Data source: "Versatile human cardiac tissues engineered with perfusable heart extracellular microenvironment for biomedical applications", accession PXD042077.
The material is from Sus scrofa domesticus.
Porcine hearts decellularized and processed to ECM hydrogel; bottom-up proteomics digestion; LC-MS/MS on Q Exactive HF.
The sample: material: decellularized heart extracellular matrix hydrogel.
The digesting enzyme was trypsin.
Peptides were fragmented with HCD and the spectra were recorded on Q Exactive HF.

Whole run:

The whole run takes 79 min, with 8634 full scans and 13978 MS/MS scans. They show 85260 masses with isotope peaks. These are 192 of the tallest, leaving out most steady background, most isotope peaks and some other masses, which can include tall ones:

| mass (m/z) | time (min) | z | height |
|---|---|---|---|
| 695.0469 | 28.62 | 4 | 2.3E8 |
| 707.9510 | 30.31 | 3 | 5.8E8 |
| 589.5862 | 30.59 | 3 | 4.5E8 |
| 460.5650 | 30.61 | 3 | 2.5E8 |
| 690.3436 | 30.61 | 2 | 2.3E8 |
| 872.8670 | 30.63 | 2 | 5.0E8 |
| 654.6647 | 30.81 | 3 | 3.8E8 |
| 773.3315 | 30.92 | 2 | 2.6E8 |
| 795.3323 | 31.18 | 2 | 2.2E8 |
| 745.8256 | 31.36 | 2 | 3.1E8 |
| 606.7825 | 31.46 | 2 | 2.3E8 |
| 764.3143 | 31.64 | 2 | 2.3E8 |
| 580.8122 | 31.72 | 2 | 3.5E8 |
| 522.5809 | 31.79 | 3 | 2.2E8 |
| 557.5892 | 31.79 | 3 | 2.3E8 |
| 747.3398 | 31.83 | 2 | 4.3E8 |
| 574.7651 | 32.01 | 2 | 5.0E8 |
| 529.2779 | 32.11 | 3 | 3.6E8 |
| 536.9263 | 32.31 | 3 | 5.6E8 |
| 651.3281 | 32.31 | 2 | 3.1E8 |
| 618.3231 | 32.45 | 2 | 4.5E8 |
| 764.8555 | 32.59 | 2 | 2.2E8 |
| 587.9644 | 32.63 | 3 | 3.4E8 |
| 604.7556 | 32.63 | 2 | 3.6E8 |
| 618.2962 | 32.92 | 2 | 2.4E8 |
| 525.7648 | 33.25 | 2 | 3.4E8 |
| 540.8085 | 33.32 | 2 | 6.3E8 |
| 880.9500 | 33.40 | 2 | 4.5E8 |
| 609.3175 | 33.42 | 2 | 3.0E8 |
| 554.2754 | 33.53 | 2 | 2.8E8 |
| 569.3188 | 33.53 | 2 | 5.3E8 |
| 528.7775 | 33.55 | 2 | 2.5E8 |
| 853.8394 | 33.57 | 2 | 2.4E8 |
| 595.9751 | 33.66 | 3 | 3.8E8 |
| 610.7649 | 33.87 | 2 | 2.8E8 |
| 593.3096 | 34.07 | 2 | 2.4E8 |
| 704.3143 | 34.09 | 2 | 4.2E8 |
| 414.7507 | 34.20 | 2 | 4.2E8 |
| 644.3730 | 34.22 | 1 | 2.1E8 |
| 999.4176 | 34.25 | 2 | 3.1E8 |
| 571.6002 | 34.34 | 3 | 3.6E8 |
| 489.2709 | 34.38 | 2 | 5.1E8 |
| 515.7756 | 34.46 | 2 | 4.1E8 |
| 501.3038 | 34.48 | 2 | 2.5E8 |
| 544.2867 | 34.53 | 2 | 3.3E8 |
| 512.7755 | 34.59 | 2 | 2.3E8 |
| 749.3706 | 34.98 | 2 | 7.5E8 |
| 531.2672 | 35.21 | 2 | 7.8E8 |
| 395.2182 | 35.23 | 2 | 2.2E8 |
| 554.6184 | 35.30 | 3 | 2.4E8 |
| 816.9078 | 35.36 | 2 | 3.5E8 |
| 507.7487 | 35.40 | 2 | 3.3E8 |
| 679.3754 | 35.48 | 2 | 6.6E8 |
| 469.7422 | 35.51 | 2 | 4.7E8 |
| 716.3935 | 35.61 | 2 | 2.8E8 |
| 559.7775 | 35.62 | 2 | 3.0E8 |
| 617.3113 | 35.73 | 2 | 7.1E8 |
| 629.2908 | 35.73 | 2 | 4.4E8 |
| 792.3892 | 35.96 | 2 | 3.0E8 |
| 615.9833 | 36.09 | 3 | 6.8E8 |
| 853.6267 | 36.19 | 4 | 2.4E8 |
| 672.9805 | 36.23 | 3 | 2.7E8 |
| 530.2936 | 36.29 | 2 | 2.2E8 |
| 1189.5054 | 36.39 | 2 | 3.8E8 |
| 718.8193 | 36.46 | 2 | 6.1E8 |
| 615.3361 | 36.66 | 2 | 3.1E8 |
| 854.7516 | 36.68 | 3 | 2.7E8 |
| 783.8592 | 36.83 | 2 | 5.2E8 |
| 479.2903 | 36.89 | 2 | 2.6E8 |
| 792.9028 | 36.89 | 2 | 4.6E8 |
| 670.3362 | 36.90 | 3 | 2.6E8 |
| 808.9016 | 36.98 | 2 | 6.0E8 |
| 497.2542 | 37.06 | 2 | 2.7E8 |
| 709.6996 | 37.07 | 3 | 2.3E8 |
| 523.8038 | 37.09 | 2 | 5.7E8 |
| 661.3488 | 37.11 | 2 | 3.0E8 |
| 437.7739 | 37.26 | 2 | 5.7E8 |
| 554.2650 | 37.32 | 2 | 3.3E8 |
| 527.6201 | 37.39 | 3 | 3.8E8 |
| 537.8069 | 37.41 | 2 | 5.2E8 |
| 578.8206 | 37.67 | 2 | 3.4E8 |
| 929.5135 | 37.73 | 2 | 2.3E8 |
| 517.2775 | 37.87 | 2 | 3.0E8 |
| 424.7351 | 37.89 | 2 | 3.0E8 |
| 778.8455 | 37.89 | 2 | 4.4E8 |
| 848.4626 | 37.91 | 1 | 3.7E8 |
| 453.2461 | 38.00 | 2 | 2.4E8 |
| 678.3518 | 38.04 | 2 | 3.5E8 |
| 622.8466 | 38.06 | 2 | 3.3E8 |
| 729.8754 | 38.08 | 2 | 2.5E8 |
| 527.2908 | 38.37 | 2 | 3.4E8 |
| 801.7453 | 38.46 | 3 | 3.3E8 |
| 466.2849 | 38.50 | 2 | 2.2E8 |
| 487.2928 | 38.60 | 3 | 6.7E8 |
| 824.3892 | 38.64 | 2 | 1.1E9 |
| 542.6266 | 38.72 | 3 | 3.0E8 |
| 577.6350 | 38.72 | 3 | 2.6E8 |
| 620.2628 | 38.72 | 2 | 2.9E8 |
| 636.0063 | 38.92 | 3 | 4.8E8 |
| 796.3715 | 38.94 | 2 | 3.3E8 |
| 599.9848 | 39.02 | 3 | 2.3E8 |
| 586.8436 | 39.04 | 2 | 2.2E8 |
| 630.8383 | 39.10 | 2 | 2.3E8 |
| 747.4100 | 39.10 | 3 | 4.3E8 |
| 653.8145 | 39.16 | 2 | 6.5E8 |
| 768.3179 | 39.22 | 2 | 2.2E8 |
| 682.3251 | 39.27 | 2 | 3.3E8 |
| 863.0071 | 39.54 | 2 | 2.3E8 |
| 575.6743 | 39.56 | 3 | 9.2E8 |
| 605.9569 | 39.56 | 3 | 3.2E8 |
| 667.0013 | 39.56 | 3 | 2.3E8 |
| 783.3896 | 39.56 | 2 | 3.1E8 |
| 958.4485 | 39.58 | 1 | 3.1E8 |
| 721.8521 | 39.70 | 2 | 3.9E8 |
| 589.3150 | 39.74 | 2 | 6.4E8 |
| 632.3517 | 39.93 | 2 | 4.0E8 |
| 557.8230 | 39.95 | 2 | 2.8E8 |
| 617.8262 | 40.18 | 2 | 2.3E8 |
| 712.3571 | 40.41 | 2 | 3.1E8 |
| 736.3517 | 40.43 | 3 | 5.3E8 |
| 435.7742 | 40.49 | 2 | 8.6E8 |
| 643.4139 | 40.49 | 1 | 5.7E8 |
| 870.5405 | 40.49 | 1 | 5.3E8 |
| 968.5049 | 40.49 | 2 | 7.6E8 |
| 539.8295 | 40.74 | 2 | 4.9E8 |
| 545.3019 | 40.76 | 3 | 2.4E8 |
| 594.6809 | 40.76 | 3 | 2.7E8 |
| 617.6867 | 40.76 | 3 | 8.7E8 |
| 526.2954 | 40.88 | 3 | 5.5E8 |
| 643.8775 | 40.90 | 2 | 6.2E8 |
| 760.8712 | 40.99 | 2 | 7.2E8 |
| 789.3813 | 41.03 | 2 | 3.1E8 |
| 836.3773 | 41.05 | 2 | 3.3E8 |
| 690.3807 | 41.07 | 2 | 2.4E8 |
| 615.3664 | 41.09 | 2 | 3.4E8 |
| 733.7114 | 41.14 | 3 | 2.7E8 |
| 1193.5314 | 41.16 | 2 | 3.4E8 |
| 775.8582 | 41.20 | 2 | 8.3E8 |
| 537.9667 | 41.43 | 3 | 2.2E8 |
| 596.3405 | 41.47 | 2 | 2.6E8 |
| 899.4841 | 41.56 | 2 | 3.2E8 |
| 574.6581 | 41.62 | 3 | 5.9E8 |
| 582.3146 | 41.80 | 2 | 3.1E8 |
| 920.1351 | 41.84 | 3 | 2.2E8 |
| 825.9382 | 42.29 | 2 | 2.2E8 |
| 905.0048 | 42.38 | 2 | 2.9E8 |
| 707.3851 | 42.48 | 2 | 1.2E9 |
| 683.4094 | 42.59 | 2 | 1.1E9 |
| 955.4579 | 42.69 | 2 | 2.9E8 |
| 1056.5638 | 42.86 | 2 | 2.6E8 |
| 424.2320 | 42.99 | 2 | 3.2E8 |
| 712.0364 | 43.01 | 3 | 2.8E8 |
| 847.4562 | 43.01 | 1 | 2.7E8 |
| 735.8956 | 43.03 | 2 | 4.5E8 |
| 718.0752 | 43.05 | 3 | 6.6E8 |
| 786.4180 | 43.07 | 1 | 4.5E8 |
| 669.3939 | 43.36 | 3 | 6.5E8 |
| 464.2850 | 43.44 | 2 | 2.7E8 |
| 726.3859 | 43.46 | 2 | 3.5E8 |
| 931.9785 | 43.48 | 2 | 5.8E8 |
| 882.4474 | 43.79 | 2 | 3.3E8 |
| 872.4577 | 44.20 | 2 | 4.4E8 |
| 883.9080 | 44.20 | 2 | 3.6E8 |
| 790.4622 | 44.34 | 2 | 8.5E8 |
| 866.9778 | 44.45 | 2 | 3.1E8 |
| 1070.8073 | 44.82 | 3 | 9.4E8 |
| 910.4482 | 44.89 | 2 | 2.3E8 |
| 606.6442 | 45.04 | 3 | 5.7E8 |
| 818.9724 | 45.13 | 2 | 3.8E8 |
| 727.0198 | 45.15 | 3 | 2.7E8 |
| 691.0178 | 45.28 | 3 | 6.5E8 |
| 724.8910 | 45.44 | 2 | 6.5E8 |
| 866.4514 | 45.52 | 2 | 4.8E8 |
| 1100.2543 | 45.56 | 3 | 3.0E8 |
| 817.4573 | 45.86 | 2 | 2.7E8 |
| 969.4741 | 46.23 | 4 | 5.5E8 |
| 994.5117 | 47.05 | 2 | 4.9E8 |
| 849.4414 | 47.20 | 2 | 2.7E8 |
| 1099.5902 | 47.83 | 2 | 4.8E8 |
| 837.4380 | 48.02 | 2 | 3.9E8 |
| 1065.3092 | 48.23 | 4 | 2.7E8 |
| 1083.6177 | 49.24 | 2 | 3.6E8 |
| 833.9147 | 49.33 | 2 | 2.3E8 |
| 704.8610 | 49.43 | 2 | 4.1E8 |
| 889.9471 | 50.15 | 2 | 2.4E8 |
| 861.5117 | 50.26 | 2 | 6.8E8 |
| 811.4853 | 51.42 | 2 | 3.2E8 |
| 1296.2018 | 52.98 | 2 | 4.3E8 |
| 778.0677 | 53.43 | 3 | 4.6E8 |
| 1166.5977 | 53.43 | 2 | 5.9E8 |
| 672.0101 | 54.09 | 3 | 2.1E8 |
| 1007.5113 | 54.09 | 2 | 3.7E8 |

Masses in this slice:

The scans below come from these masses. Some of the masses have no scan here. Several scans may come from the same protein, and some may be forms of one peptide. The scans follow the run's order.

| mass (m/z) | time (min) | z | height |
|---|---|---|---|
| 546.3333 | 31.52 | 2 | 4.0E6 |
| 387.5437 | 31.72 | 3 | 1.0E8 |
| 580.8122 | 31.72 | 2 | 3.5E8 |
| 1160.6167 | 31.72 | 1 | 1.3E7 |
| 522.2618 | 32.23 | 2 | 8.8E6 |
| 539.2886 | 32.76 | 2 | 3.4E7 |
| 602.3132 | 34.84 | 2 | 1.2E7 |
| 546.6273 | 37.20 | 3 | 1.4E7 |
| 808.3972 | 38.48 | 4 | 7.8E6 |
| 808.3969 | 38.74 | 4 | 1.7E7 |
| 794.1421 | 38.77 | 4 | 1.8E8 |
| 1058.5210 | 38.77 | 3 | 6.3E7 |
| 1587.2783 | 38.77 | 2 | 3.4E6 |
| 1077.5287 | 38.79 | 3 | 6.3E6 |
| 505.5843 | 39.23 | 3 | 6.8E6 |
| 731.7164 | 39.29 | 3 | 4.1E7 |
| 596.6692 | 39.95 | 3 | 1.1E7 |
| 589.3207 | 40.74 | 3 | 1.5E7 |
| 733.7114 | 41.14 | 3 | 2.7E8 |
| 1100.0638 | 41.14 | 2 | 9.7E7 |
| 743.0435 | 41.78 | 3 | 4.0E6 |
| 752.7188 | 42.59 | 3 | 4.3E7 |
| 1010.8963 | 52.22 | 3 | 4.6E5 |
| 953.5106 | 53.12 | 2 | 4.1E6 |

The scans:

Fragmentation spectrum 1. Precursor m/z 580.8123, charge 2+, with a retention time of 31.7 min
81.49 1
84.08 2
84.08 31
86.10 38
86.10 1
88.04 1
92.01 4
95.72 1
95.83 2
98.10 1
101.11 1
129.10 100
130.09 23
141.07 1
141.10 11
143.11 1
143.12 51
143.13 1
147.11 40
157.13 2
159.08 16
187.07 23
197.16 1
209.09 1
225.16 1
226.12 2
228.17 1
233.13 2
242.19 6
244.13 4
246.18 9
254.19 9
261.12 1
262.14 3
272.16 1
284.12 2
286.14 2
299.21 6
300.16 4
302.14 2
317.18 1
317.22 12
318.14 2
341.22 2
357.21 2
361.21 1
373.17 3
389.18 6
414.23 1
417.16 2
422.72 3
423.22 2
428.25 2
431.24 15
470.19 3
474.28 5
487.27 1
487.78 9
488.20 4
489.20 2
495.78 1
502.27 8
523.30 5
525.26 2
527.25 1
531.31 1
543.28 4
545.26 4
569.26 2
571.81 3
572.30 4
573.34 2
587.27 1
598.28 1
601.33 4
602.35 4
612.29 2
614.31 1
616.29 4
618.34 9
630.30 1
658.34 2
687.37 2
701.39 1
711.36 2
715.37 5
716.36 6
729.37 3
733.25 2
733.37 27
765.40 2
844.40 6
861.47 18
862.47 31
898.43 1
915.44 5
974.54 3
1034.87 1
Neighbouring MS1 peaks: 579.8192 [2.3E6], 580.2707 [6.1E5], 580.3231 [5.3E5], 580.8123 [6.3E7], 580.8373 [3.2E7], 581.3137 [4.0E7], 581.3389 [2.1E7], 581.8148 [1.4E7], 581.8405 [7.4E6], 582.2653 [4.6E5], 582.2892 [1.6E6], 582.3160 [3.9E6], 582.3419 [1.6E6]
Peptide call: DALKDSVDAVK [99%]
Source protein: Collagen alpha-1(VI) chain (A0A480QX91)
Peak annotations: 84.08 -> imm(K-NH3), 86.10 -> imm(L/I), 88.04 -> a1, 101.11 -> imm(K), 129.10 -> y1-H2O, 130.09 -> y1-NH3, 147.11 -> y1, 159.08 -> a2, 187.07 -> b2, 228.17 -> y2-H2O, 242.19 -> internal LK, 244.13 -> internal KD, 246.18 -> y2, 272.16 -> a3, 284.12 -> internal DSV-H2O, 286.14 -> internal VDA, 299.21 -> y3-H2O, 300.16 -> b3, 302.14 -> internal DSV, 317.22 -> y3, 357.21 -> internal LKD, 373.17 -> internal SVDA, 414.23 -> y4-H2O, 417.16 -> internal DSVD, 428.25 -> b4, 431.24 -> y8^2, 487.78 -> y9^2, 523.30 -> y10^2, 525.26 -> b5-H2O, 531.31 -> y5, 543.28 -> b5, 571.81 -> p-H2O^2, 572.30 -> p-NH3^2, 612.29 -> b6-H2O, 618.34 -> y6, 701.39 -> a7, 711.36 -> b7-H2O, 715.37 -> y7-H2O, 729.37 -> b7, 733.37 -> y7, 844.40 -> b8, 861.47 -> y8, 915.44 -> b9

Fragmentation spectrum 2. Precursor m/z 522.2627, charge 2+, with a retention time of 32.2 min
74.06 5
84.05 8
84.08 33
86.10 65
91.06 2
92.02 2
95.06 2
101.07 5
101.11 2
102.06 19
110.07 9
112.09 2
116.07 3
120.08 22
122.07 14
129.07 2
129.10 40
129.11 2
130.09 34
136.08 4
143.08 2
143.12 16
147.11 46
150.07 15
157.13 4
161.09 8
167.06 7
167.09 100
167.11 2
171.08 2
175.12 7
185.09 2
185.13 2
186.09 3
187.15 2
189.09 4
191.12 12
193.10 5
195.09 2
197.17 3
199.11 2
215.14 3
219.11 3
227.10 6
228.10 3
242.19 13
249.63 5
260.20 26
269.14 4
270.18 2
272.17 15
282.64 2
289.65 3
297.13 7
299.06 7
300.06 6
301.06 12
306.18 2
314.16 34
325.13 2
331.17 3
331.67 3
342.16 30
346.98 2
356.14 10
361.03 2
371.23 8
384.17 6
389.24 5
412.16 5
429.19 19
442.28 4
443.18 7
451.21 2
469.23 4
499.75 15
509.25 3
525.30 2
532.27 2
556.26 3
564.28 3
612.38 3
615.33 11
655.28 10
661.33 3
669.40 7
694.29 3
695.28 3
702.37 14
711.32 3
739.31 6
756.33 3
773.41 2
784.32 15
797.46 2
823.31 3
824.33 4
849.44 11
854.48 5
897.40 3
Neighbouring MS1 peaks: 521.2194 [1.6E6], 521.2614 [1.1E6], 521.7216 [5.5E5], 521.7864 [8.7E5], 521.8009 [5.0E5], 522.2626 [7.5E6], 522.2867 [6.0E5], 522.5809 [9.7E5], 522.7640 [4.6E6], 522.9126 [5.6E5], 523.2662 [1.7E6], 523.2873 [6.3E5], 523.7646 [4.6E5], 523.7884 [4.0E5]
Peptide call: M[+15.9949]GHALEEIK [85%]
Source protein: KH domain-containing, RNA-binding, signal transduction-associated protein 3 (A0A480KKD9)
Peak annotations: 84.05 -> imm(E-H2O), 84.08 -> imm(K-NH3), 86.10 -> imm(L/I), 101.11 -> imm(K), 102.06 -> imm(E), 110.07 -> imm(H), 129.10 -> y1-H2O, 130.09 -> y1-NH3, 147.11 -> y1, 242.19 -> y2-H2O, 260.20 -> y2, 371.23 -> y3-H2O, 389.24 -> y3, 655.28 -> b6, 756.33 -> a7, 784.32 -> b7, 897.40 -> b8
Likely interfering peptide: TSGGAGGLGPLR, charge 2, m/z 521.79; its peaks: 175.12 -> y1, 189.09 -> b2, 442.28 -> y4, 612.38 -> y6, 669.40 -> y7, 797.46 -> y9, 854.48 -> y10

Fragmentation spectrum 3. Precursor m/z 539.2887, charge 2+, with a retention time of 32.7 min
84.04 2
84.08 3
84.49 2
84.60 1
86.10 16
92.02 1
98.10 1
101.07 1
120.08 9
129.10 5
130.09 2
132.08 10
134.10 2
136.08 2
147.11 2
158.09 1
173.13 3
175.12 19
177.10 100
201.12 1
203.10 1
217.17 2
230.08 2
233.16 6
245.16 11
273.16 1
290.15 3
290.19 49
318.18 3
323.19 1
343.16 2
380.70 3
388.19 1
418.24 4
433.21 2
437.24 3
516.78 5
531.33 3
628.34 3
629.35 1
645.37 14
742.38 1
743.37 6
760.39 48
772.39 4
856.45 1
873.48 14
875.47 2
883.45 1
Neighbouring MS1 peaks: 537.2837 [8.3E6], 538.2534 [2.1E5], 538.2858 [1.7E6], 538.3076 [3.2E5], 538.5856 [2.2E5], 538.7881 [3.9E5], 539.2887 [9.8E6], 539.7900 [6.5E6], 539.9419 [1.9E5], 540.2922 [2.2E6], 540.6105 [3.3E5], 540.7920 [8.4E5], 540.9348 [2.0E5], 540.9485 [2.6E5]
Peptide call: [+57.0215]-FIDNLKDR [80%]
Source protein: Collagen alpha-1(VI) chain (A0A480QX91), if the peptide is right
Peak annotations: 84.08 -> imm(K-NH3), 86.10 -> imm(L/I), 120.08 -> imm(F), 158.09 -> y1-NH3, 175.12 -> y1, 177.10 -> a1, 230.08 -> internal DN, 290.15 -> y2, 290.19 -> a2, 318.18 -> b2, 323.19 -> y5^2, 343.16 -> internal IDN, 380.70 -> y6^2, 418.24 -> y3, 433.21 -> b3, 437.24 -> y7^2, 531.33 -> y4, 628.34 -> y5-NH3, 645.37 -> y5, 742.38 -> y6-H2O, 743.37 -> y6-NH3, 760.39 -> y6, 856.45 -> y7-NH3, 873.48 -> y7

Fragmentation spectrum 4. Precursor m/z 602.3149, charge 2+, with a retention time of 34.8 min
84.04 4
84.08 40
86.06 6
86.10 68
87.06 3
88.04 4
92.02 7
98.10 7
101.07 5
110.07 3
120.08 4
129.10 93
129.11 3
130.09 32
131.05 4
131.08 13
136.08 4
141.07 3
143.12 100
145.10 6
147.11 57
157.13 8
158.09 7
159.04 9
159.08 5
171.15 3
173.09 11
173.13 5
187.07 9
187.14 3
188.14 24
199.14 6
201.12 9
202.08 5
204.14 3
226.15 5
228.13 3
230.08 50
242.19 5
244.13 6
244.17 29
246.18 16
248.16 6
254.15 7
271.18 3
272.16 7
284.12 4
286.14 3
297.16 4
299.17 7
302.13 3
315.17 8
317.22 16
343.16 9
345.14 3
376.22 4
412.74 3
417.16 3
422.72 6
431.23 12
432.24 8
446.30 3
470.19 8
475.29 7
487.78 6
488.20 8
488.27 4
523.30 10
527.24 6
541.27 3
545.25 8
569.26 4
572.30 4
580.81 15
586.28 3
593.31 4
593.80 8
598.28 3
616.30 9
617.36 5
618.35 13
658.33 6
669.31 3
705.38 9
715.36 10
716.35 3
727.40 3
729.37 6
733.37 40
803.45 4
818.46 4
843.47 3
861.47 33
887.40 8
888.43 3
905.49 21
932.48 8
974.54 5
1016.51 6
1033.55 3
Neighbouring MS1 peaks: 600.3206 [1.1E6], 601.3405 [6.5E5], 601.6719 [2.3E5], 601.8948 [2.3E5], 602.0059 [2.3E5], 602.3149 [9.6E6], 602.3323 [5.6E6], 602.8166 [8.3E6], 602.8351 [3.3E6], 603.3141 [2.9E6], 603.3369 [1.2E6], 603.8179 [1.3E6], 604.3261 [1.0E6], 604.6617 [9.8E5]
Compared with scan 1, this peptide measures about 43.01 Da heavier. Shared peaks include that scan's y2, y3, y6, y7, y8, y8^2, y9^2 and y10^2. Moved by the same mass: scan 1's b2 to 230.08, b3 to 343.16, b5 to 586.28, b8 to 887.40.
Peptide call: [+43.0058]-DALKDSVDAVK [90%]
Source protein: Collagen alpha-1(VI) chain (A0A480QX91)
Peak annotations: 84.08 -> imm(K-NH3), 86.10 -> imm(L/I), 88.04 -> imm(D), 129.10 -> y1-H2O, 130.09 -> y1-NH3, 131.05 -> a1, 147.11 -> y1, 159.04 -> b1, 202.08 -> a2, 230.08 -> b2, 246.18 -> y2, 284.12 -> internal DSV-H2O, 286.14 -> internal VDA, 302.13 -> internal DSV, 315.17 -> a3, 317.22 -> y3, 343.16 -> b3, 431.23 -> y8^2, 432.24 -> y4, 487.78 -> y9^2, 523.30 -> y10^2, 569.26 -> b5-NH3, 586.28 -> b5, 593.31 -> p-H2O^2, 593.80 -> p-NH3^2, 618.35 -> y6, 715.36 -> y7-H2O, 716.35 -> y7-NH3, 733.37 -> y7, 843.47 -> y8-H2O, 861.47 -> y8, 887.40 -> b8, 974.54 -> y9

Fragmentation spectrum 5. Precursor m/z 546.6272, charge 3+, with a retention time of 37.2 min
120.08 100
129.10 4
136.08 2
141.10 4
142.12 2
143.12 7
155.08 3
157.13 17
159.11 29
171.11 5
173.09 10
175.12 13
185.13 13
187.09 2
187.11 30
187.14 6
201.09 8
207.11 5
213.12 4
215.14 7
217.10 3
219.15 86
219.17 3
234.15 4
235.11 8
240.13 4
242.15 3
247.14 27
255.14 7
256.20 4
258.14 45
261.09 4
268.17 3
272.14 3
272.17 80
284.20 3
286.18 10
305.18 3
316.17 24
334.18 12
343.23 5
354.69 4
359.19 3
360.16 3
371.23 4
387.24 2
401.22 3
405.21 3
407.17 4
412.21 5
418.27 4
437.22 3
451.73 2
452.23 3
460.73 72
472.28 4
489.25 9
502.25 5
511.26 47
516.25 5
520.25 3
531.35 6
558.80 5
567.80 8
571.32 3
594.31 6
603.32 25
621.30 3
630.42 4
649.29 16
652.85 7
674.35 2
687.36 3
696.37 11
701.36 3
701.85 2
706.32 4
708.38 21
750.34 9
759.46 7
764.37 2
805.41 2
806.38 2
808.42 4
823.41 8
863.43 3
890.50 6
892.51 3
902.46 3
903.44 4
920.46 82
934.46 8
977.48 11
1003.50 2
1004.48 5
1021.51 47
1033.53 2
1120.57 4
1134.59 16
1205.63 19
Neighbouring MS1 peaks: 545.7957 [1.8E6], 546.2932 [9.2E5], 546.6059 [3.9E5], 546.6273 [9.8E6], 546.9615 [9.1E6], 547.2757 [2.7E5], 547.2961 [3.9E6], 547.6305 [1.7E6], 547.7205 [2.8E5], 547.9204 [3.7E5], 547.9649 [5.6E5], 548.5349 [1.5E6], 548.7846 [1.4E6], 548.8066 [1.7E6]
Peptide call: VFSVAITPDH[+57.0215]LEPR [40%] or VFSVAITPDHLE[+57.0215]PR [15%]
Source protein: Collagen alpha-1(VI) chain (A0A480QX91), if the peptide is right
Peak annotations under the best match: 120.08 -> imm(F), 143.12 -> internal VA-CO, 157.13 -> internal AI-CO, 159.11 -> internal SV-CO, 171.11 -> internal VA, 175.12 -> y1, 185.13 -> internal AI, 187.11 -> internal SV, 187.14 -> internal IT-CO, 207.11 -> internal FS-CO, 215.14 -> internal IT, 217.10 -> internal FS-H2O, 219.15 -> a2, 235.11 -> internal FS, 240.13 -> internal SVA-H2O, 247.14 -> b2, 255.14 -> y2-NH3, 258.14 -> internal SVA, 268.17 -> internal AIT-H2O, 272.17 -> y2, 284.20 -> internal VAI, 286.18 -> internal AIT, 316.17 -> b3-H2O, 334.18 -> b3, 354.69 -> y5^2, 371.23 -> internal SVAI, 405.21 -> internal FSVA, 407.17 -> internal PDH[+57.0215], 412.21 -> y6^2, 437.22 -> internal H[+57.0215]LE, 451.73 -> y7-H2O^2, 460.73 -> y7^2, 502.25 -> y8-H2O^2, 511.26 -> y8^2, 520.25 -> internal PDH[+57.0215]L, 558.80 -> y9-H2O^2, 567.80 -> y9^2, 594.31 -> y10-H2O^2, 603.32 -> y10^2, 649.29 -> internal PDH[+57.0215]LE, 652.85 -> y11^2, 687.36 -> y12-H2O^2, 696.37 -> y12^2, 708.38 -> y5, 806.38 -> y6-NH3, 823.41 -> y6, 920.46 -> y7, 1003.50 -> y8-H2O, 1004.48 -> y8-NH3, 1021.51 -> y8, 1134.59 -> y9, 1205.63 -> y10

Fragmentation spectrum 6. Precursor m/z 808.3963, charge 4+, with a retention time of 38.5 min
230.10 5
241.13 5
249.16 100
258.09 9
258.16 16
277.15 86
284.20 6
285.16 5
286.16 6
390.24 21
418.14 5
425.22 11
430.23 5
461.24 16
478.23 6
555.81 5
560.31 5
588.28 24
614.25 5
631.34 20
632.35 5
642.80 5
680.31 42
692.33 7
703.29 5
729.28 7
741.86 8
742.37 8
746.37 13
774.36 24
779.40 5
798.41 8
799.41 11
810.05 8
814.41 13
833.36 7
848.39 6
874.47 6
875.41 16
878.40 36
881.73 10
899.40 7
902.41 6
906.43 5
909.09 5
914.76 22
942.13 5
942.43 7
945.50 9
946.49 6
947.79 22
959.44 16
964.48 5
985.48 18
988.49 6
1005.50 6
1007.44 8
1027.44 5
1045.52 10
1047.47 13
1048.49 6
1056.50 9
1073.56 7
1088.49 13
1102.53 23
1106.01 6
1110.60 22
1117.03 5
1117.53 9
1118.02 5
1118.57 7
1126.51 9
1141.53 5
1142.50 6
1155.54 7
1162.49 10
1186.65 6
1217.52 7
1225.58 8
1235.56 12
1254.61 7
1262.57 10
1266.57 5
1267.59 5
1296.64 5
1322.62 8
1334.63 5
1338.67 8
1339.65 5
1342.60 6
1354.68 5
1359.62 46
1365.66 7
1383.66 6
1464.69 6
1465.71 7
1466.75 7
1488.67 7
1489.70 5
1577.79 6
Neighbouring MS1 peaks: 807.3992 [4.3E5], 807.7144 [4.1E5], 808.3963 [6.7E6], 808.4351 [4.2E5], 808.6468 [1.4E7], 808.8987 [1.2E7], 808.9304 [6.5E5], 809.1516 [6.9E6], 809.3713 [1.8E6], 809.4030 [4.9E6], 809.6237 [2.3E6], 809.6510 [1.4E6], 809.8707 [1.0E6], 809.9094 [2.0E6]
Peptide call: YLIVVTDGHPLEGYK[+57.0215]EPC[+57.0215]GGLEDAVNEAK [40%] or YLIVVTDGH[+57.0215]PLEGYKEPC[+57.0215]GGLEDAVNEAK [25%] or YLIVVTDGHPLEGYKE[+57.0215]PC[+57.0215]GGLEDAVNEAK [10%] or YLIVVTDGHPLE[+57.0215]GYKEPC[+57.0215]GGLEDAVNEAK [10%]
Source protein: Collagen alpha-1(VI) chain (A0A480QX91)
Peak annotations under the best match: 230.10 -> internal PC[+57.0215]-CO, 249.16 -> a2, 258.09 -> internal PC[+57.0215], 277.15 -> b2, 285.16 -> internal AVN, 390.24 -> b3, 461.24 -> y4, 478.23 -> internal YK[+57.0215]E, 560.31 -> y5, 631.34 -> y6, 680.31 -> y13^2, 746.37 -> y7, 779.40 -> b14^2, 875.41 -> y8, 881.73 -> y24^3, 914.76 -> y25^3, 947.79 -> y26^3, 985.48 -> y27^3, 988.49 -> y9, 1045.52 -> y10, 1056.50 -> b18-NH3^2, 1102.53 -> y11, 1117.03 -> y20^2, 1117.53 -> y20^2 iso1, 1262.57 -> y12, 1342.60 -> y13-NH3, 1359.62 -> y13, 1488.67 -> y14

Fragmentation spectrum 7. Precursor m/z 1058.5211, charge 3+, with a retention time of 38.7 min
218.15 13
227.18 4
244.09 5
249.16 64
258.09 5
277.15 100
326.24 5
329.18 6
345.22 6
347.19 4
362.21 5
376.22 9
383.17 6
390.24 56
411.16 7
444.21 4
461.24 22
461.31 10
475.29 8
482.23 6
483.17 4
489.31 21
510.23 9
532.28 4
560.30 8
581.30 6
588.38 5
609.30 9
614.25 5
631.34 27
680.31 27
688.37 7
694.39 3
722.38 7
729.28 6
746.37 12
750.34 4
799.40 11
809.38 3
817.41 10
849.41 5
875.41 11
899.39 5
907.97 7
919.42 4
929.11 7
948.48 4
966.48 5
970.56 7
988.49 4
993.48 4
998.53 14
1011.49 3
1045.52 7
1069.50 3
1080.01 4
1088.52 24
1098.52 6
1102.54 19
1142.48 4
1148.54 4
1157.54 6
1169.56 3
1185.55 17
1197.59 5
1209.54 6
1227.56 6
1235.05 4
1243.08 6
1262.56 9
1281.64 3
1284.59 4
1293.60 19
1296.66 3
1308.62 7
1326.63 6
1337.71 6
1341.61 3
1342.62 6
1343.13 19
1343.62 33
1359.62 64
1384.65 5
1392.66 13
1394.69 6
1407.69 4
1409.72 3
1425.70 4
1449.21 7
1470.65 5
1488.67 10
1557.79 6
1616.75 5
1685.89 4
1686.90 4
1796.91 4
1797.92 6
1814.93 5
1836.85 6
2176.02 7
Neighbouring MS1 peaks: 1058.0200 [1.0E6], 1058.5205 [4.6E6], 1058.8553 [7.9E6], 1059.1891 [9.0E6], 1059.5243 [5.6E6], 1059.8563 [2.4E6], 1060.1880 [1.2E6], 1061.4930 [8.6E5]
Peptide call: YLIVVTDGHPLEGYKEPC[+57.0215]GGLEDAVNEAK [99%]
Source protein: Collagen alpha-1(VI) chain (A0A480QX91)
Peak annotations: 218.15 -> y2, 227.18 -> internal LI, 244.09 -> internal NE, 249.16 -> a2, 258.09 -> internal PC[+57.0215], 277.15 -> b2, 326.24 -> internal LIV, 329.18 -> y3-H2O, 347.19 -> y3, 390.24 -> b3, 411.16 -> internal TDGH, 444.21 -> y4-NH3, 461.24 -> y4, 461.31 -> a4, 489.31 -> b4, 588.38 -> b5, 631.34 -> y6, 680.31 -> y13^2, 688.37 -> internal PLEGYK, 746.37 -> y7, 875.41 -> y8, 907.97 -> b16^2, 988.49 -> y9, 998.53 -> b9, 1045.52 -> y10, 1080.01 -> y20-NH3^2, 1088.52 -> y20^2, 1102.54 -> y11, 1148.54 -> y21-NH3^2, 1185.55 -> y22^2, 1243.08 -> y23^2, 1262.56 -> y12, 1284.59 -> y24-H2O^2, 1293.60 -> y24^2, 1337.71 -> b12, 1341.61 -> y13-H2O, 1343.13 -> y25^2, 1343.62 -> y25^2 iso1, 1359.62 -> y13, 1392.66 -> y26^2, 1449.21 -> y27^2, 1470.65 -> y14-H2O, 1488.67 -> y14, 1557.79 -> b14, 1616.75 -> y15, 1685.89 -> b15, 1686.90 -> b15 iso1, 1796.91 -> b16-H2O, 1797.92 -> b16-NH3, 1814.93 -> b16, 1836.85 -> y17, 2176.02 -> y20

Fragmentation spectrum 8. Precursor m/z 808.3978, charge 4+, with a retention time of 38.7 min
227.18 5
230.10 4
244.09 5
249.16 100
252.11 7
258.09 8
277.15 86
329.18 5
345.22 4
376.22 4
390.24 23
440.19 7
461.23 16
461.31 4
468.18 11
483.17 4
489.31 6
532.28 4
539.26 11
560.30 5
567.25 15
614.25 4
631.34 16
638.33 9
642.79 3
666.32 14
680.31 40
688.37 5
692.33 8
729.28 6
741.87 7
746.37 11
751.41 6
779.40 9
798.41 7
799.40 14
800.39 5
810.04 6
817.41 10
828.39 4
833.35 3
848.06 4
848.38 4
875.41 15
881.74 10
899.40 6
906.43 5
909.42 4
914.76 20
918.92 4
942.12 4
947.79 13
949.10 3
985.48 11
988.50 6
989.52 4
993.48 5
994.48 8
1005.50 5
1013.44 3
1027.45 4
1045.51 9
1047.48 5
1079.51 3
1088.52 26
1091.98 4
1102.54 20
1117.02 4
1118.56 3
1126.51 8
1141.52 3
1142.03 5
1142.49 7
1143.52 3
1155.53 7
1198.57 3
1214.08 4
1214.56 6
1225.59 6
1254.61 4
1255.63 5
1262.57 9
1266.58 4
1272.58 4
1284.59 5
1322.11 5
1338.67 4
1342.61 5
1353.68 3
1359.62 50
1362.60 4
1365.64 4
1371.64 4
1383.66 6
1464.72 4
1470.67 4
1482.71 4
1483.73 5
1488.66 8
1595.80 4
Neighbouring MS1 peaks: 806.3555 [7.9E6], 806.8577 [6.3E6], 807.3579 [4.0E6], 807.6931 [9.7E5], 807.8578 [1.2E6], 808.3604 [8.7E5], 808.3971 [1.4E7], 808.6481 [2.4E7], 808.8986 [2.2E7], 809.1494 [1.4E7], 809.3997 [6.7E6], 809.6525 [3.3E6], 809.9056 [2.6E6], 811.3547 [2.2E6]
Relative to scan 7, this peptide measures about 57.02 Da heavier. Shared peaks include that scan's y9, y10, y11, y12, y13, y13^2, y14 and y20^2. Moved by the same mass, divided by the ion's charge: scan 7's y22^2 to 1214.08, y24^2 to 1322.11, y25^2 to 1371.64.
Peptide call: YLIVVTDGH[+57.0215]PLEGYKEPC[+57.0215]GGLEDAVNEAK [65%]
Source protein: Collagen alpha-1(VI) chain (A0A480QX91), if the peptide is right
Peak annotations: 227.18 -> internal LI, 230.10 -> internal PC[+57.0215]-CO, 244.09 -> internal NE, 249.16 -> a2, 252.11 -> internal GH[+57.0215], 258.09 -> internal PC[+57.0215], 277.15 -> b2, 329.18 -> y3-H2O, 390.24 -> b3, 461.23 -> y4, 461.31 -> a4, 468.18 -> internal TDGH[+57.0215], 489.31 -> b4, 560.30 -> y5, 631.34 -> y6, 680.31 -> y13^2, 688.37 -> internal PLEGYK, 746.37 -> y7, 848.06 -> y23^3, 875.41 -> y8, 881.74 -> y24^3, 914.76 -> y25^3, 918.92 -> y17^2, 947.79 -> y26^3, 985.48 -> y27^3, 988.50 -> y9, 1045.51 -> y10, 1079.51 -> y20-H2O^2, 1088.52 -> y20^2, 1102.54 -> y11, 1214.08 -> y22^2, 1262.57 -> y12, 1322.11 -> y24^2, 1359.62 -> y13, 1371.64 -> y25^2, 1470.67 -> y14-H2O, 1488.66 -> y14

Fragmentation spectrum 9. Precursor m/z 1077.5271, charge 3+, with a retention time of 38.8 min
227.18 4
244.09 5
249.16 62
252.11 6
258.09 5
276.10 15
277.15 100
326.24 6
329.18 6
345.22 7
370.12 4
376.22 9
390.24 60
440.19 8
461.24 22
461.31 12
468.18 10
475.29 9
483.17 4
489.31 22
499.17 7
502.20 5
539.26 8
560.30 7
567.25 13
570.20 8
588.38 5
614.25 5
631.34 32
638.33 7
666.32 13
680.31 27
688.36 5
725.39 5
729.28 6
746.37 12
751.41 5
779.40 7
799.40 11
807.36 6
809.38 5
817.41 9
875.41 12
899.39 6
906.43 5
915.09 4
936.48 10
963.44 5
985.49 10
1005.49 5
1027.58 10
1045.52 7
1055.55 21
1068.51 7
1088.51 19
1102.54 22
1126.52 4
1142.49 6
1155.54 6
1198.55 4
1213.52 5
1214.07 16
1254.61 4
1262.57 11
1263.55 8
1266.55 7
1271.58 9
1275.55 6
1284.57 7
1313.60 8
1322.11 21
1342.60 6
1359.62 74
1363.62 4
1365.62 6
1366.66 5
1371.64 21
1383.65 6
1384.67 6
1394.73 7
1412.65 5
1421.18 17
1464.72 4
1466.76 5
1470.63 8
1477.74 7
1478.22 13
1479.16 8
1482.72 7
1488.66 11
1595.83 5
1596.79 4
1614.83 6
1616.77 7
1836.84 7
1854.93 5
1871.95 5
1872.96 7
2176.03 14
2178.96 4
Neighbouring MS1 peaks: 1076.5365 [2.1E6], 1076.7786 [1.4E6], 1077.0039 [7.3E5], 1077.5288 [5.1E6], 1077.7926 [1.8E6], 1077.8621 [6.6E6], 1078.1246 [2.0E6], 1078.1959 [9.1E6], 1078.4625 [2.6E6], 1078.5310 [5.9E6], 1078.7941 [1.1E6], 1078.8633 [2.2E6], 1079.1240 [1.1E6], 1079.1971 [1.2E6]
Relative to scan 7, the neutral mass is about 57.02 Da heavier. Recurring here: scan 7's y12, y13, y13^2, y14, y15, y17, y20 and y20^2. Moved by the same mass, divided by the ion's charge: that scan's b9 to 1055.55, b12 to 1394.73, b14 to 1614.83, b16 to 1871.95, b16^2 to 936.48.
Peptide call: YLIVVTDGH[+57.0215]PLEGYKEPC[+57.0215]GGLEDAVNEAK [75%]
Source protein: Collagen alpha-1(VI) chain (A0A480QX91), if the peptide is right
Peak annotations: 227.18 -> internal LI, 244.09 -> internal NE, 249.16 -> a2, 252.11 -> internal GH[+57.0215], 258.09 -> internal PC[+57.0215], 277.15 -> b2, 326.24 -> internal LIV, 329.18 -> y3-H2O, 390.24 -> b3, 461.24 -> y4, 461.31 -> a4, 468.18 -> internal TDGH[+57.0215], 489.31 -> b4, 560.30 -> y5, 588.38 -> b5, 631.34 -> y6, 680.31 -> y13^2, 688.36 -> internal PLEGYK, 746.37 -> y7, 875.41 -> y8, 936.48 -> b16^2, 1045.52 -> y10, 1055.55 -> b9, 1088.51 -> y20^2, 1102.54 -> y11, 1214.07 -> y22^2, 1262.57 -> y12, 1271.58 -> y23^2, 1313.60 -> y24-NH3^2, 1322.11 -> y24^2, 1342.60 -> y13-NH3, 1359.62 -> y13, 1371.64 -> y25^2, 1394.73 -> b12, 1412.65 -> y26-NH3^2, 1421.18 -> y26^2, 1477.74 -> y27^2, 1488.66 -> y14, 1596.79 -> b14-H2O, 1614.83 -> b14, 1616.77 -> y15, 1836.84 -> y17, 1854.93 -> b16-NH3, 1871.95 -> b16, 1872.96 -> b16 iso1, 2176.03 -> y20

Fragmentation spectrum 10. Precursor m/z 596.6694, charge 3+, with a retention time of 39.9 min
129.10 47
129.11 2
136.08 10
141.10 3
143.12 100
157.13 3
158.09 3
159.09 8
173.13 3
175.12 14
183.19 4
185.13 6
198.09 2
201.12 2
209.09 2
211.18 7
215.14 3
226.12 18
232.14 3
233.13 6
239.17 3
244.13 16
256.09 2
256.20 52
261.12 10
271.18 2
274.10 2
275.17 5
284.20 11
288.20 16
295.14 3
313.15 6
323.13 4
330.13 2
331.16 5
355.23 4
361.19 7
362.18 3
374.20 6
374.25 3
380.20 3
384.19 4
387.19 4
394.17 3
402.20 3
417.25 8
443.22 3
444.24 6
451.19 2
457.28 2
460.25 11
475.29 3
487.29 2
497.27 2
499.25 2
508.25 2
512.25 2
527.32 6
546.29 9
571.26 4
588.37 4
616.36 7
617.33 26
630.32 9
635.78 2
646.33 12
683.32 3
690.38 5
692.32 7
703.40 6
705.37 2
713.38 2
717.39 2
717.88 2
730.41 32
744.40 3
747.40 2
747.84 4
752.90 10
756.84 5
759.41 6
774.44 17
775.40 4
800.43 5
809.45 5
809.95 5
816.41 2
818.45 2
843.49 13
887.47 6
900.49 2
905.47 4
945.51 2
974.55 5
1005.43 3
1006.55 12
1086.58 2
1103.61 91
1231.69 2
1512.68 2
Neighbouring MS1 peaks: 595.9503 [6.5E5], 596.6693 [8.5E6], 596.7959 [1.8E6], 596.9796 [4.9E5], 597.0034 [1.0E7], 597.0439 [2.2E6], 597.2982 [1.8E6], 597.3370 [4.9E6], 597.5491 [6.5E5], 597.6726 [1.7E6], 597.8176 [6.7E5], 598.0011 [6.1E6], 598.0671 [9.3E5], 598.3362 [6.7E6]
Peptide call: unidentified

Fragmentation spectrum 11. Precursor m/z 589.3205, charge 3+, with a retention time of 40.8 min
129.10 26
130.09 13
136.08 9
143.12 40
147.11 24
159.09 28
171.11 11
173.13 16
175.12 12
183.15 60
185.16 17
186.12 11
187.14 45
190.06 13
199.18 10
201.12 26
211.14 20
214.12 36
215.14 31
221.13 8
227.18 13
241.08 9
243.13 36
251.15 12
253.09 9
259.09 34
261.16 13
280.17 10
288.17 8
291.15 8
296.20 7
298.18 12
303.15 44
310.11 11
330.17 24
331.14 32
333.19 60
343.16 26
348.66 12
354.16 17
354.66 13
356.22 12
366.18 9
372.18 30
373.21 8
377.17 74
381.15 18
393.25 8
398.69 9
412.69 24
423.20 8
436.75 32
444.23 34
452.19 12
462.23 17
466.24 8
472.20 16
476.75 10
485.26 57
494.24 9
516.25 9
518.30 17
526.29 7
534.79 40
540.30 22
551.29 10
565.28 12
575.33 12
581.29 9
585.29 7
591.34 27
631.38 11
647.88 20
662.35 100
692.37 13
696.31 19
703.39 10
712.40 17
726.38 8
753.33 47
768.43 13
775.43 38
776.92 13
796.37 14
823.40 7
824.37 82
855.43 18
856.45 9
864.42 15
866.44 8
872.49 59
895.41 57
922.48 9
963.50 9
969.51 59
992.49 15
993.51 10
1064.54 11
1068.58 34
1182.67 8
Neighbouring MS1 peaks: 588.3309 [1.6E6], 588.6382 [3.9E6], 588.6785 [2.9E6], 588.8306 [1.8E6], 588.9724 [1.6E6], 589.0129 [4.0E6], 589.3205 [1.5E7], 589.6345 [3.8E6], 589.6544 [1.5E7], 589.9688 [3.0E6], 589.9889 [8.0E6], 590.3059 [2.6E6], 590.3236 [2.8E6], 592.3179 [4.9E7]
Peptide call: [+43.0058]-GLEELLVGGSHLKENK [85%]
Source protein: Collagen alpha-1(VI) chain (A0A480QX91)
Peak annotations: 129.10 -> y1-H2O, 130.09 -> y1-NH3, 147.11 -> y1, 186.12 -> a2, 214.12 -> b2, 261.16 -> y2, 343.16 -> b3, 354.16 -> internal LEE-H2O, 356.22 -> internal ELL, 372.18 -> internal LEE, 472.20 -> b4, 476.75 -> y9-NH3^2, 485.26 -> y9^2, 518.30 -> y4, 526.29 -> y10-NH3^2, 534.79 -> y10^2, 585.29 -> b5, 591.34 -> y11^2, 631.38 -> y5, 647.88 -> y12^2, 703.39 -> y13-H2O^2, 712.40 -> y13^2, 768.43 -> y6, 776.92 -> y14^2, 969.51 -> y9, 1068.58 -> y10

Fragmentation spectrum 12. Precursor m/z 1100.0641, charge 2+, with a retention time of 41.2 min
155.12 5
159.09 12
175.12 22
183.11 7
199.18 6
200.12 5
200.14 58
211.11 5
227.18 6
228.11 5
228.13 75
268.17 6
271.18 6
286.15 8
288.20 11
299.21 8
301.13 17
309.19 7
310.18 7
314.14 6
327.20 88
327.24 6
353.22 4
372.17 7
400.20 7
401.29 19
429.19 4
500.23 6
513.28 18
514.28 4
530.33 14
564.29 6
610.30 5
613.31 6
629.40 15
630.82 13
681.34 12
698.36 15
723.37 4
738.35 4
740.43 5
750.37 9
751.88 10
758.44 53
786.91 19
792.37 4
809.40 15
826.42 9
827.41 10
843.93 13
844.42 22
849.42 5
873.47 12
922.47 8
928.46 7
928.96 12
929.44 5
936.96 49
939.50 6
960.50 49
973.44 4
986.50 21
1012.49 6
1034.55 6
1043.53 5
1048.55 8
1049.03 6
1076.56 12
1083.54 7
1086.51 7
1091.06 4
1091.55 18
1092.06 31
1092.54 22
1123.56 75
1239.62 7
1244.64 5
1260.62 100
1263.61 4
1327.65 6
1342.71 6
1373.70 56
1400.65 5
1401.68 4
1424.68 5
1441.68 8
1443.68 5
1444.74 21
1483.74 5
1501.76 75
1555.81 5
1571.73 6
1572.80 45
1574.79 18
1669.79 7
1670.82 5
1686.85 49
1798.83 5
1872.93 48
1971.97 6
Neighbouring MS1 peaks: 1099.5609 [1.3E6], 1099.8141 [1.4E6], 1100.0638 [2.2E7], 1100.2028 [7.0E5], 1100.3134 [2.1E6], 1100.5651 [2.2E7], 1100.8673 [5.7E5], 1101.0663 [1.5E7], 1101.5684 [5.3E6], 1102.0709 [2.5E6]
Peptide call: NLVWNAGALHYSDEVEIIR [99%]
Source protein: Collagen alpha-1(VI) chain (A0A480QX91)
Peak annotations: 159.09 -> imm(W), 175.12 -> y1, 199.18 -> internal II-CO, 200.14 -> a2, 211.11 -> b2-NH3, 227.18 -> internal II, 228.13 -> b2, 271.18 -> y2-NH3, 286.15 -> internal VW, 288.20 -> y2, 299.21 -> a3, 301.13 -> internal WN, 309.19 -> b3-H2O, 310.18 -> b3-NH3, 314.14 -> internal NAGA, 327.20 -> b3, 372.17 -> internal WNA, 400.20 -> internal VWN, 401.29 -> y3, 429.19 -> internal WNAG, 513.28 -> b4, 530.33 -> y4, 610.30 -> b5-NH3, 629.40 -> y5, 630.82 -> y10^2, 681.34 -> b6-NH3, 698.36 -> b6, 738.35 -> b7-NH3, 740.43 -> y6-H2O, 758.44 -> y6, 786.91 -> y14^2, 809.40 -> b8-NH3, 826.42 -> b8, 843.93 -> y15^2, 844.42 -> y15^2 iso1, 873.47 -> y7, 922.47 -> b9-NH3, 928.46 -> y16-NH3^2, 928.96 -> y16-NH3^2 iso1, 936.96 -> y16^2, 939.50 -> b9, 960.50 -> y8, 986.50 -> y17^2, 1076.56 -> b10, 1091.06 -> p-H2O^2, 1091.55 -> p-NH3^2, 1092.06 -> p-NH3^2 iso1, 1123.56 -> y9, 1239.62 -> b11, 1260.62 -> y10, 1373.70 -> y11, 1441.68 -> b13, 1444.74 -> y12, 1483.74 -> y13-H2O, 1501.76 -> y13, 1572.80 -> y14, 1669.79 -> b15, 1686.85 -> y15, 1798.83 -> b16, 1872.93 -> y16, 1971.97 -> y17

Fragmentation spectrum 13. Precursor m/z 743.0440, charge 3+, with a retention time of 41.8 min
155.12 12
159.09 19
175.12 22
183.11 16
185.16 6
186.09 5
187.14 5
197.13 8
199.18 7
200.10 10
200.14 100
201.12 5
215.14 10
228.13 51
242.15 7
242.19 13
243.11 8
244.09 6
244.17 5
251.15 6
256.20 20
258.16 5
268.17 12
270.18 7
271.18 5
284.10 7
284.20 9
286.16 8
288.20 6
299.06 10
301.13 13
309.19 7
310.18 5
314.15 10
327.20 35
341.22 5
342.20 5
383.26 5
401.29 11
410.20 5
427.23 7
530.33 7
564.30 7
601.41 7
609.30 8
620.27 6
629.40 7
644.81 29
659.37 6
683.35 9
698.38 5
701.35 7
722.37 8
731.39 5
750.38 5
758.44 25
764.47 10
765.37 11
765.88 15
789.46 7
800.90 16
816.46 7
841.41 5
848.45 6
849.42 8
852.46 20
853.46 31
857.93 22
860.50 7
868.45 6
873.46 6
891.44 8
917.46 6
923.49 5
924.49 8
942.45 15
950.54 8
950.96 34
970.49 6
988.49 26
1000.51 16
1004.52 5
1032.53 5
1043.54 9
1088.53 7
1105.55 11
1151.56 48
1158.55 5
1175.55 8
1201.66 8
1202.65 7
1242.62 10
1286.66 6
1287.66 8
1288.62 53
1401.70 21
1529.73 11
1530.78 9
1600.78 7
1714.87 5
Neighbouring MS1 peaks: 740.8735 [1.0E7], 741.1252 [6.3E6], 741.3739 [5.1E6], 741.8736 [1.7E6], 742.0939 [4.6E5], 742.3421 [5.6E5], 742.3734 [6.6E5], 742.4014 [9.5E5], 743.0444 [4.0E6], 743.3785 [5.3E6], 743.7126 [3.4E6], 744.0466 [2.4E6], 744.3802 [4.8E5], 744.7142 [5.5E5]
Relative to scan 12, this peptide measures about 28.00 Da heavier. The peaks in common include scan 12's b3, y1, y2, y3, y4, y5, y6 and y7. Shifted by that mass, divided by the ion's charge: scan 12's y8 to 988.49, y9 to 1151.56, y10 to 1288.62, y10^2 to 644.81, y11 to 1401.70.
Peptide call: NLVWNAGALHYS[+27.9949]DEVEIIR [90%]
Source protein: Collagen alpha-1(VI) chain (A0A480QX91)
Peak annotations: 159.09 -> imm(W), 175.12 -> y1, 186.09 -> internal NA, 200.10 -> internal AGA, 200.14 -> a2, 228.13 -> b2, 242.15 -> internal GAL, 243.11 -> internal NAG, 251.15 -> internal LH, 258.16 -> internal VW-CO, 271.18 -> y2-NH3, 286.16 -> internal VW, 288.20 -> y2, 301.13 -> internal WN, 309.19 -> b3-H2O, 310.18 -> b3-NH3, 314.15 -> internal NAGA, 327.20 -> b3, 342.20 -> internal VEI, 401.29 -> y3, 530.33 -> y4, 629.40 -> y5, 644.81 -> y10^2, 701.35 -> y11^2, 758.44 -> y6, 765.37 -> y13^2, 800.90 -> y14^2, 849.42 -> b15^2, 857.93 -> y15^2, 873.46 -> y7, 942.45 -> y16-NH3^2, 950.96 -> y16^2, 970.49 -> y8-H2O, 988.49 -> y8, 1000.51 -> y17^2, 1151.56 -> y9, 1288.62 -> y10, 1401.70 -> y11, 1600.78 -> y14, 1714.87 -> y15

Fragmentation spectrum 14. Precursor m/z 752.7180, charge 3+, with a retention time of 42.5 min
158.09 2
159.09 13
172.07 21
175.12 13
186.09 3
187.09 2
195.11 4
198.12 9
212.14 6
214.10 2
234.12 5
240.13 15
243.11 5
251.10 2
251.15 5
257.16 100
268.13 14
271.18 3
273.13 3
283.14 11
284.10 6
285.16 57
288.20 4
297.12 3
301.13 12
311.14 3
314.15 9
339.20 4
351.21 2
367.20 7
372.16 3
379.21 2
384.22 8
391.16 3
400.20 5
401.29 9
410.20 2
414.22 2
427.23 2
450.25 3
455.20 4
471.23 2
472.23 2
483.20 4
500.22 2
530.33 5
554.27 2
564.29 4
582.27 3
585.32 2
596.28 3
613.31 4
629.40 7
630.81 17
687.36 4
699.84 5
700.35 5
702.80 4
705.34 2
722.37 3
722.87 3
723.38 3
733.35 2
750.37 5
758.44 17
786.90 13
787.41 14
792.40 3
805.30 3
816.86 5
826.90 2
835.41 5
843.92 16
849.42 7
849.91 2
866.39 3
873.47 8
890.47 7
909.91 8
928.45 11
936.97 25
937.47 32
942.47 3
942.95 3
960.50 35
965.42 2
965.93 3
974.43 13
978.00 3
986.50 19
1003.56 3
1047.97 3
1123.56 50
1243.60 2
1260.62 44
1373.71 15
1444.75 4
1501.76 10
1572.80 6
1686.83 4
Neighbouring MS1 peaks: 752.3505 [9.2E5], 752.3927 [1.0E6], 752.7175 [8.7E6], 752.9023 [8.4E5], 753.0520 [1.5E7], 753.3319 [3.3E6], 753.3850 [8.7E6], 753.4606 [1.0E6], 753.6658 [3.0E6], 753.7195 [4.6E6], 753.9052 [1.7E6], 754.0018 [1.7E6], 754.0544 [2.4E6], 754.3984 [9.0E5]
Relative to scan 12, the neutral mass is about 57.02 Da heavier. The peaks in common include scan 12's y11, y12, y13, y14, y14^2, y15^2, y16^2 and y17^2. Shifted by that mass: that scan's b2 to 285.16, b3 to 384.22.
Peptide call: [+57.0215]-NLVWNAGALHYSDEVEIIR [80%]
Source protein: Collagen alpha-1(VI) chain (A0A480QX91), if the peptide is right
Peak annotations: 158.09 -> y1-NH3, 159.09 -> imm(W), 172.07 -> b1, 175.12 -> y1, 186.09 -> internal NA, 243.11 -> internal NAG, 251.10 -> internal YS, 251.15 -> internal LH, 257.16 -> a2, 268.13 -> b2-NH3, 271.18 -> y2-NH3, 273.13 -> internal WN-CO, 285.16 -> b2, 288.20 -> y2, 301.13 -> internal WN, 314.15 -> internal NAGA, 367.20 -> b3-NH3, 372.16 -> internal WNA, 379.21 -> internal GALH, 384.22 -> b3, 400.20 -> internal VWN, 401.29 -> y3, 414.22 -> internal LHY, 471.23 -> internal VWNA, 530.33 -> y4, 629.40 -> y5, 630.81 -> y10^2, 687.36 -> y11^2, 722.87 -> y12^2, 723.38 -> y12^2 iso1, 758.44 -> y6, 786.90 -> y14^2, 787.41 -> y14^2 iso1, 835.41 -> y15-NH3^2, 843.92 -> y15^2, 873.47 -> y7, 928.45 -> y16-NH3^2, 936.97 -> y16^2, 937.47 -> y16^2 iso1, 960.50 -> y8, 986.50 -> y17^2, 1123.56 -> y9, 1243.60 -> y10-NH3, 1260.62 -> y10, 1373.71 -> y11, 1444.75 -> y12, 1501.76 -> y13, 1572.80 -> y14

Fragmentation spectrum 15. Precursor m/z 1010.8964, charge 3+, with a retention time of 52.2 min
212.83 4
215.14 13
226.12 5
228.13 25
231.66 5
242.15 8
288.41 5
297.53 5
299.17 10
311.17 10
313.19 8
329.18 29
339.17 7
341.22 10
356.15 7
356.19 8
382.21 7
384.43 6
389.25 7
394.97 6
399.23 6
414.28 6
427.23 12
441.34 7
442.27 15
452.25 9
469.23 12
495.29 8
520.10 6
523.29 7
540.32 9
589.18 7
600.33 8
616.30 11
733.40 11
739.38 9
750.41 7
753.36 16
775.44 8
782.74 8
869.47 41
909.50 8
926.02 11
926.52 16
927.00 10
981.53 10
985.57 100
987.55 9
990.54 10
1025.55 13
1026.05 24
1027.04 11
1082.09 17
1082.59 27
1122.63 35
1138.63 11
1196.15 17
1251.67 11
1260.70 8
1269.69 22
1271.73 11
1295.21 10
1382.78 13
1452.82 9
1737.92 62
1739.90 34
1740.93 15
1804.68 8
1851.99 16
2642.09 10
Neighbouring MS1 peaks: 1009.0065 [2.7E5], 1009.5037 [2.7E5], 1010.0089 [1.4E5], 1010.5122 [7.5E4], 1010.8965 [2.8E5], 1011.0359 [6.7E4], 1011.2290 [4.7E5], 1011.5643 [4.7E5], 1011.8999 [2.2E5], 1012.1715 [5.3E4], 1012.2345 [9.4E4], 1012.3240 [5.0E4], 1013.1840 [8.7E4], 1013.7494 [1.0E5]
Peptide call: TLNLAQNLLAQLPEELFHPLGSLETLR [99%]
Source protein: Carboxypeptidase N subunit 2 (A0A8D1JXA9)
Peak annotations: 215.14 -> b2, 228.13 -> internal LN, 242.15 -> internal QL, 299.17 -> internal NLA, 311.17 -> b3-H2O, 313.19 -> internal LAQ, 329.18 -> b3, 341.22 -> internal LNL, 356.15 -> internal PEE, 356.19 -> internal QNL, 389.25 -> y3, 427.23 -> internal NLAQ, 442.27 -> b4, 469.23 -> internal LPEE, 495.29 -> b5-H2O, 616.30 -> internal PEELF, 753.36 -> internal PEELFH, 775.44 -> y7, 869.47 -> y15^2, 926.02 -> y16^2, 926.52 -> y16^2 iso1, 981.53 -> y17-NH3^2, 985.57 -> y9, 1025.55 -> y18^2, 1026.05 -> y18^2 iso1, 1082.09 -> y19^2, 1082.59 -> y19^2 iso1, 1122.63 -> y10, 1138.63 -> y20^2, 1251.67 -> y11-H2O, 1269.69 -> y11, 1295.21 -> y23^2, 1382.78 -> y12, 1737.92 -> y15

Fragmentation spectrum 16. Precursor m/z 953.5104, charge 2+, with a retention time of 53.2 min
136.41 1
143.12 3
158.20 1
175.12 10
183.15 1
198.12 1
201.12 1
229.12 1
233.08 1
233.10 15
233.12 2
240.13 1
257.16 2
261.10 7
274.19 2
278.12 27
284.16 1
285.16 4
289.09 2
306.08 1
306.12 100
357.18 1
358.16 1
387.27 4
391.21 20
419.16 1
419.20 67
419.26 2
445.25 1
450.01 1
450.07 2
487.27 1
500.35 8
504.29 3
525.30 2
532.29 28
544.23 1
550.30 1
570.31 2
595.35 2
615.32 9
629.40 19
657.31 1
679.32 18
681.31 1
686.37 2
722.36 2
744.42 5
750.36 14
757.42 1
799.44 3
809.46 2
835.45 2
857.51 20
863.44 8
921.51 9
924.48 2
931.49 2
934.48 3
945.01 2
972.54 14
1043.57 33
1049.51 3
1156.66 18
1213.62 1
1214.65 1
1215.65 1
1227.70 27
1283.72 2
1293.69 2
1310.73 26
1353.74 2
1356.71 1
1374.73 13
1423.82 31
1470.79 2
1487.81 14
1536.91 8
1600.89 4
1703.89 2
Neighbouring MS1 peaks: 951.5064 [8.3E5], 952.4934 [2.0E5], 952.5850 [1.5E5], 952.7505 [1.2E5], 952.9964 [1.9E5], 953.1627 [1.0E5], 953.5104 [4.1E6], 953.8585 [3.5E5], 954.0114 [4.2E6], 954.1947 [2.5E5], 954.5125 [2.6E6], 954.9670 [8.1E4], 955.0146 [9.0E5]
Peptide call: unassigned

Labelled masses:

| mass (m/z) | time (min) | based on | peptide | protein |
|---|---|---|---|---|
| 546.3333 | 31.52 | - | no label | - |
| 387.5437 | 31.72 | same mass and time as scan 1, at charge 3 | DALKDSVDAVK | Collagen alpha-1(VI) chain (A0A480QX91) |
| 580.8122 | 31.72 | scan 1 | DALKDSVDAVK | Collagen alpha-1(VI) chain (A0A480QX91) |
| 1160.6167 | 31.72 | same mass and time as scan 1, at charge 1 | DALKDSVDAVK | Collagen alpha-1(VI) chain (A0A480QX91) |
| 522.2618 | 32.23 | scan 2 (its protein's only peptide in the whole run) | M[+15.9949]GHALEEIK | KH domain-containing, RNA-binding, signal transduction-associated protein 3 (A0A480KKD9) (rests on one peptide) |
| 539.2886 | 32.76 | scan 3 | [+57.0215]-FIDNLKDR (uncertain) | Collagen alpha-1(VI) chain (A0A480QX91), if the peptide is right |
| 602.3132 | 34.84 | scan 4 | [+43.0058]-DALKDSVDAVK | Collagen alpha-1(VI) chain (A0A480QX91) |
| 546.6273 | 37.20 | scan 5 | VFSVAITPDH[+57.0215]LEPR (only a guess) | Collagen alpha-1(VI) chain (A0A480QX91), if the peptide is right |
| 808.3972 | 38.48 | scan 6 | YLIVVTDGHPLEGYK[+57.0215]EPC[+57.0215]GGLEDAVNEAK (site uncertain) | Collagen alpha-1(VI) chain (A0A480QX91) |
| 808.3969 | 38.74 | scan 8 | YLIVVTDGH[+57.0215]PLEGYKEPC[+57.0215]GGLEDAVNEAK (uncertain) | Collagen alpha-1(VI) chain (A0A480QX91), if the peptide is right |
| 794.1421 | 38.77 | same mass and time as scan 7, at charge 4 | YLIVVTDGHPLEGYKEPC[+57.0215]GGLEDAVNEAK | Collagen alpha-1(VI) chain (A0A480QX91) |
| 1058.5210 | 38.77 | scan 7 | YLIVVTDGHPLEGYKEPC[+57.0215]GGLEDAVNEAK | Collagen alpha-1(VI) chain (A0A480QX91) |
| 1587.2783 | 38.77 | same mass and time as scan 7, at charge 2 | YLIVVTDGHPLEGYKEPC[+57.0215]GGLEDAVNEAK | Collagen alpha-1(VI) chain (A0A480QX91) |
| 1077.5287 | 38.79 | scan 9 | YLIVVTDGH[+57.0215]PLEGYKEPC[+57.0215]GGLEDAVNEAK (uncertain) | Collagen alpha-1(VI) chain (A0A480QX91), if the peptide is right |
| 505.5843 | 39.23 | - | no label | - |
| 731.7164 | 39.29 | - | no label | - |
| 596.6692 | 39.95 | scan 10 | no label | - |
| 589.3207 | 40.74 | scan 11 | [+43.0058]-GLEELLVGGSHLKENK | Collagen alpha-1(VI) chain (A0A480QX91) |
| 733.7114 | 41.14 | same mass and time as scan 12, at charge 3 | NLVWNAGALHYSDEVEIIR | Collagen alpha-1(VI) chain (A0A480QX91) |
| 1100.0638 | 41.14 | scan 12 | NLVWNAGALHYSDEVEIIR | Collagen alpha-1(VI) chain (A0A480QX91) |
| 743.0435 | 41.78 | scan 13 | NLVWNAGALHYS[+27.9949]DEVEIIR | Collagen alpha-1(VI) chain (A0A480QX91) |
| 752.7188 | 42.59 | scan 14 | [+57.0215]-NLVWNAGALHYSDEVEIIR (uncertain) | Collagen alpha-1(VI) chain (A0A480QX91), if the peptide is right |
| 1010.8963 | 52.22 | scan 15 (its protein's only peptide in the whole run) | TLNLAQNLLAQLPEELFHPLGSLETLR | Carboxypeptidase N subunit 2 (A0A8D1JXA9) (rests on one peptide) |
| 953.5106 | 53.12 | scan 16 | no label | - |

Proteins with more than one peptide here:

- Scans 1, 4, 6, 7, 11, 12 and 13: 4 peptides of Collagen alpha-1(VI) chain (A0A480QX91). These scans cover residues 83-101, 111-121 and 136-180 of its 1149 residues. Scans 3, 5, 8, 9 and 14 may belong here too.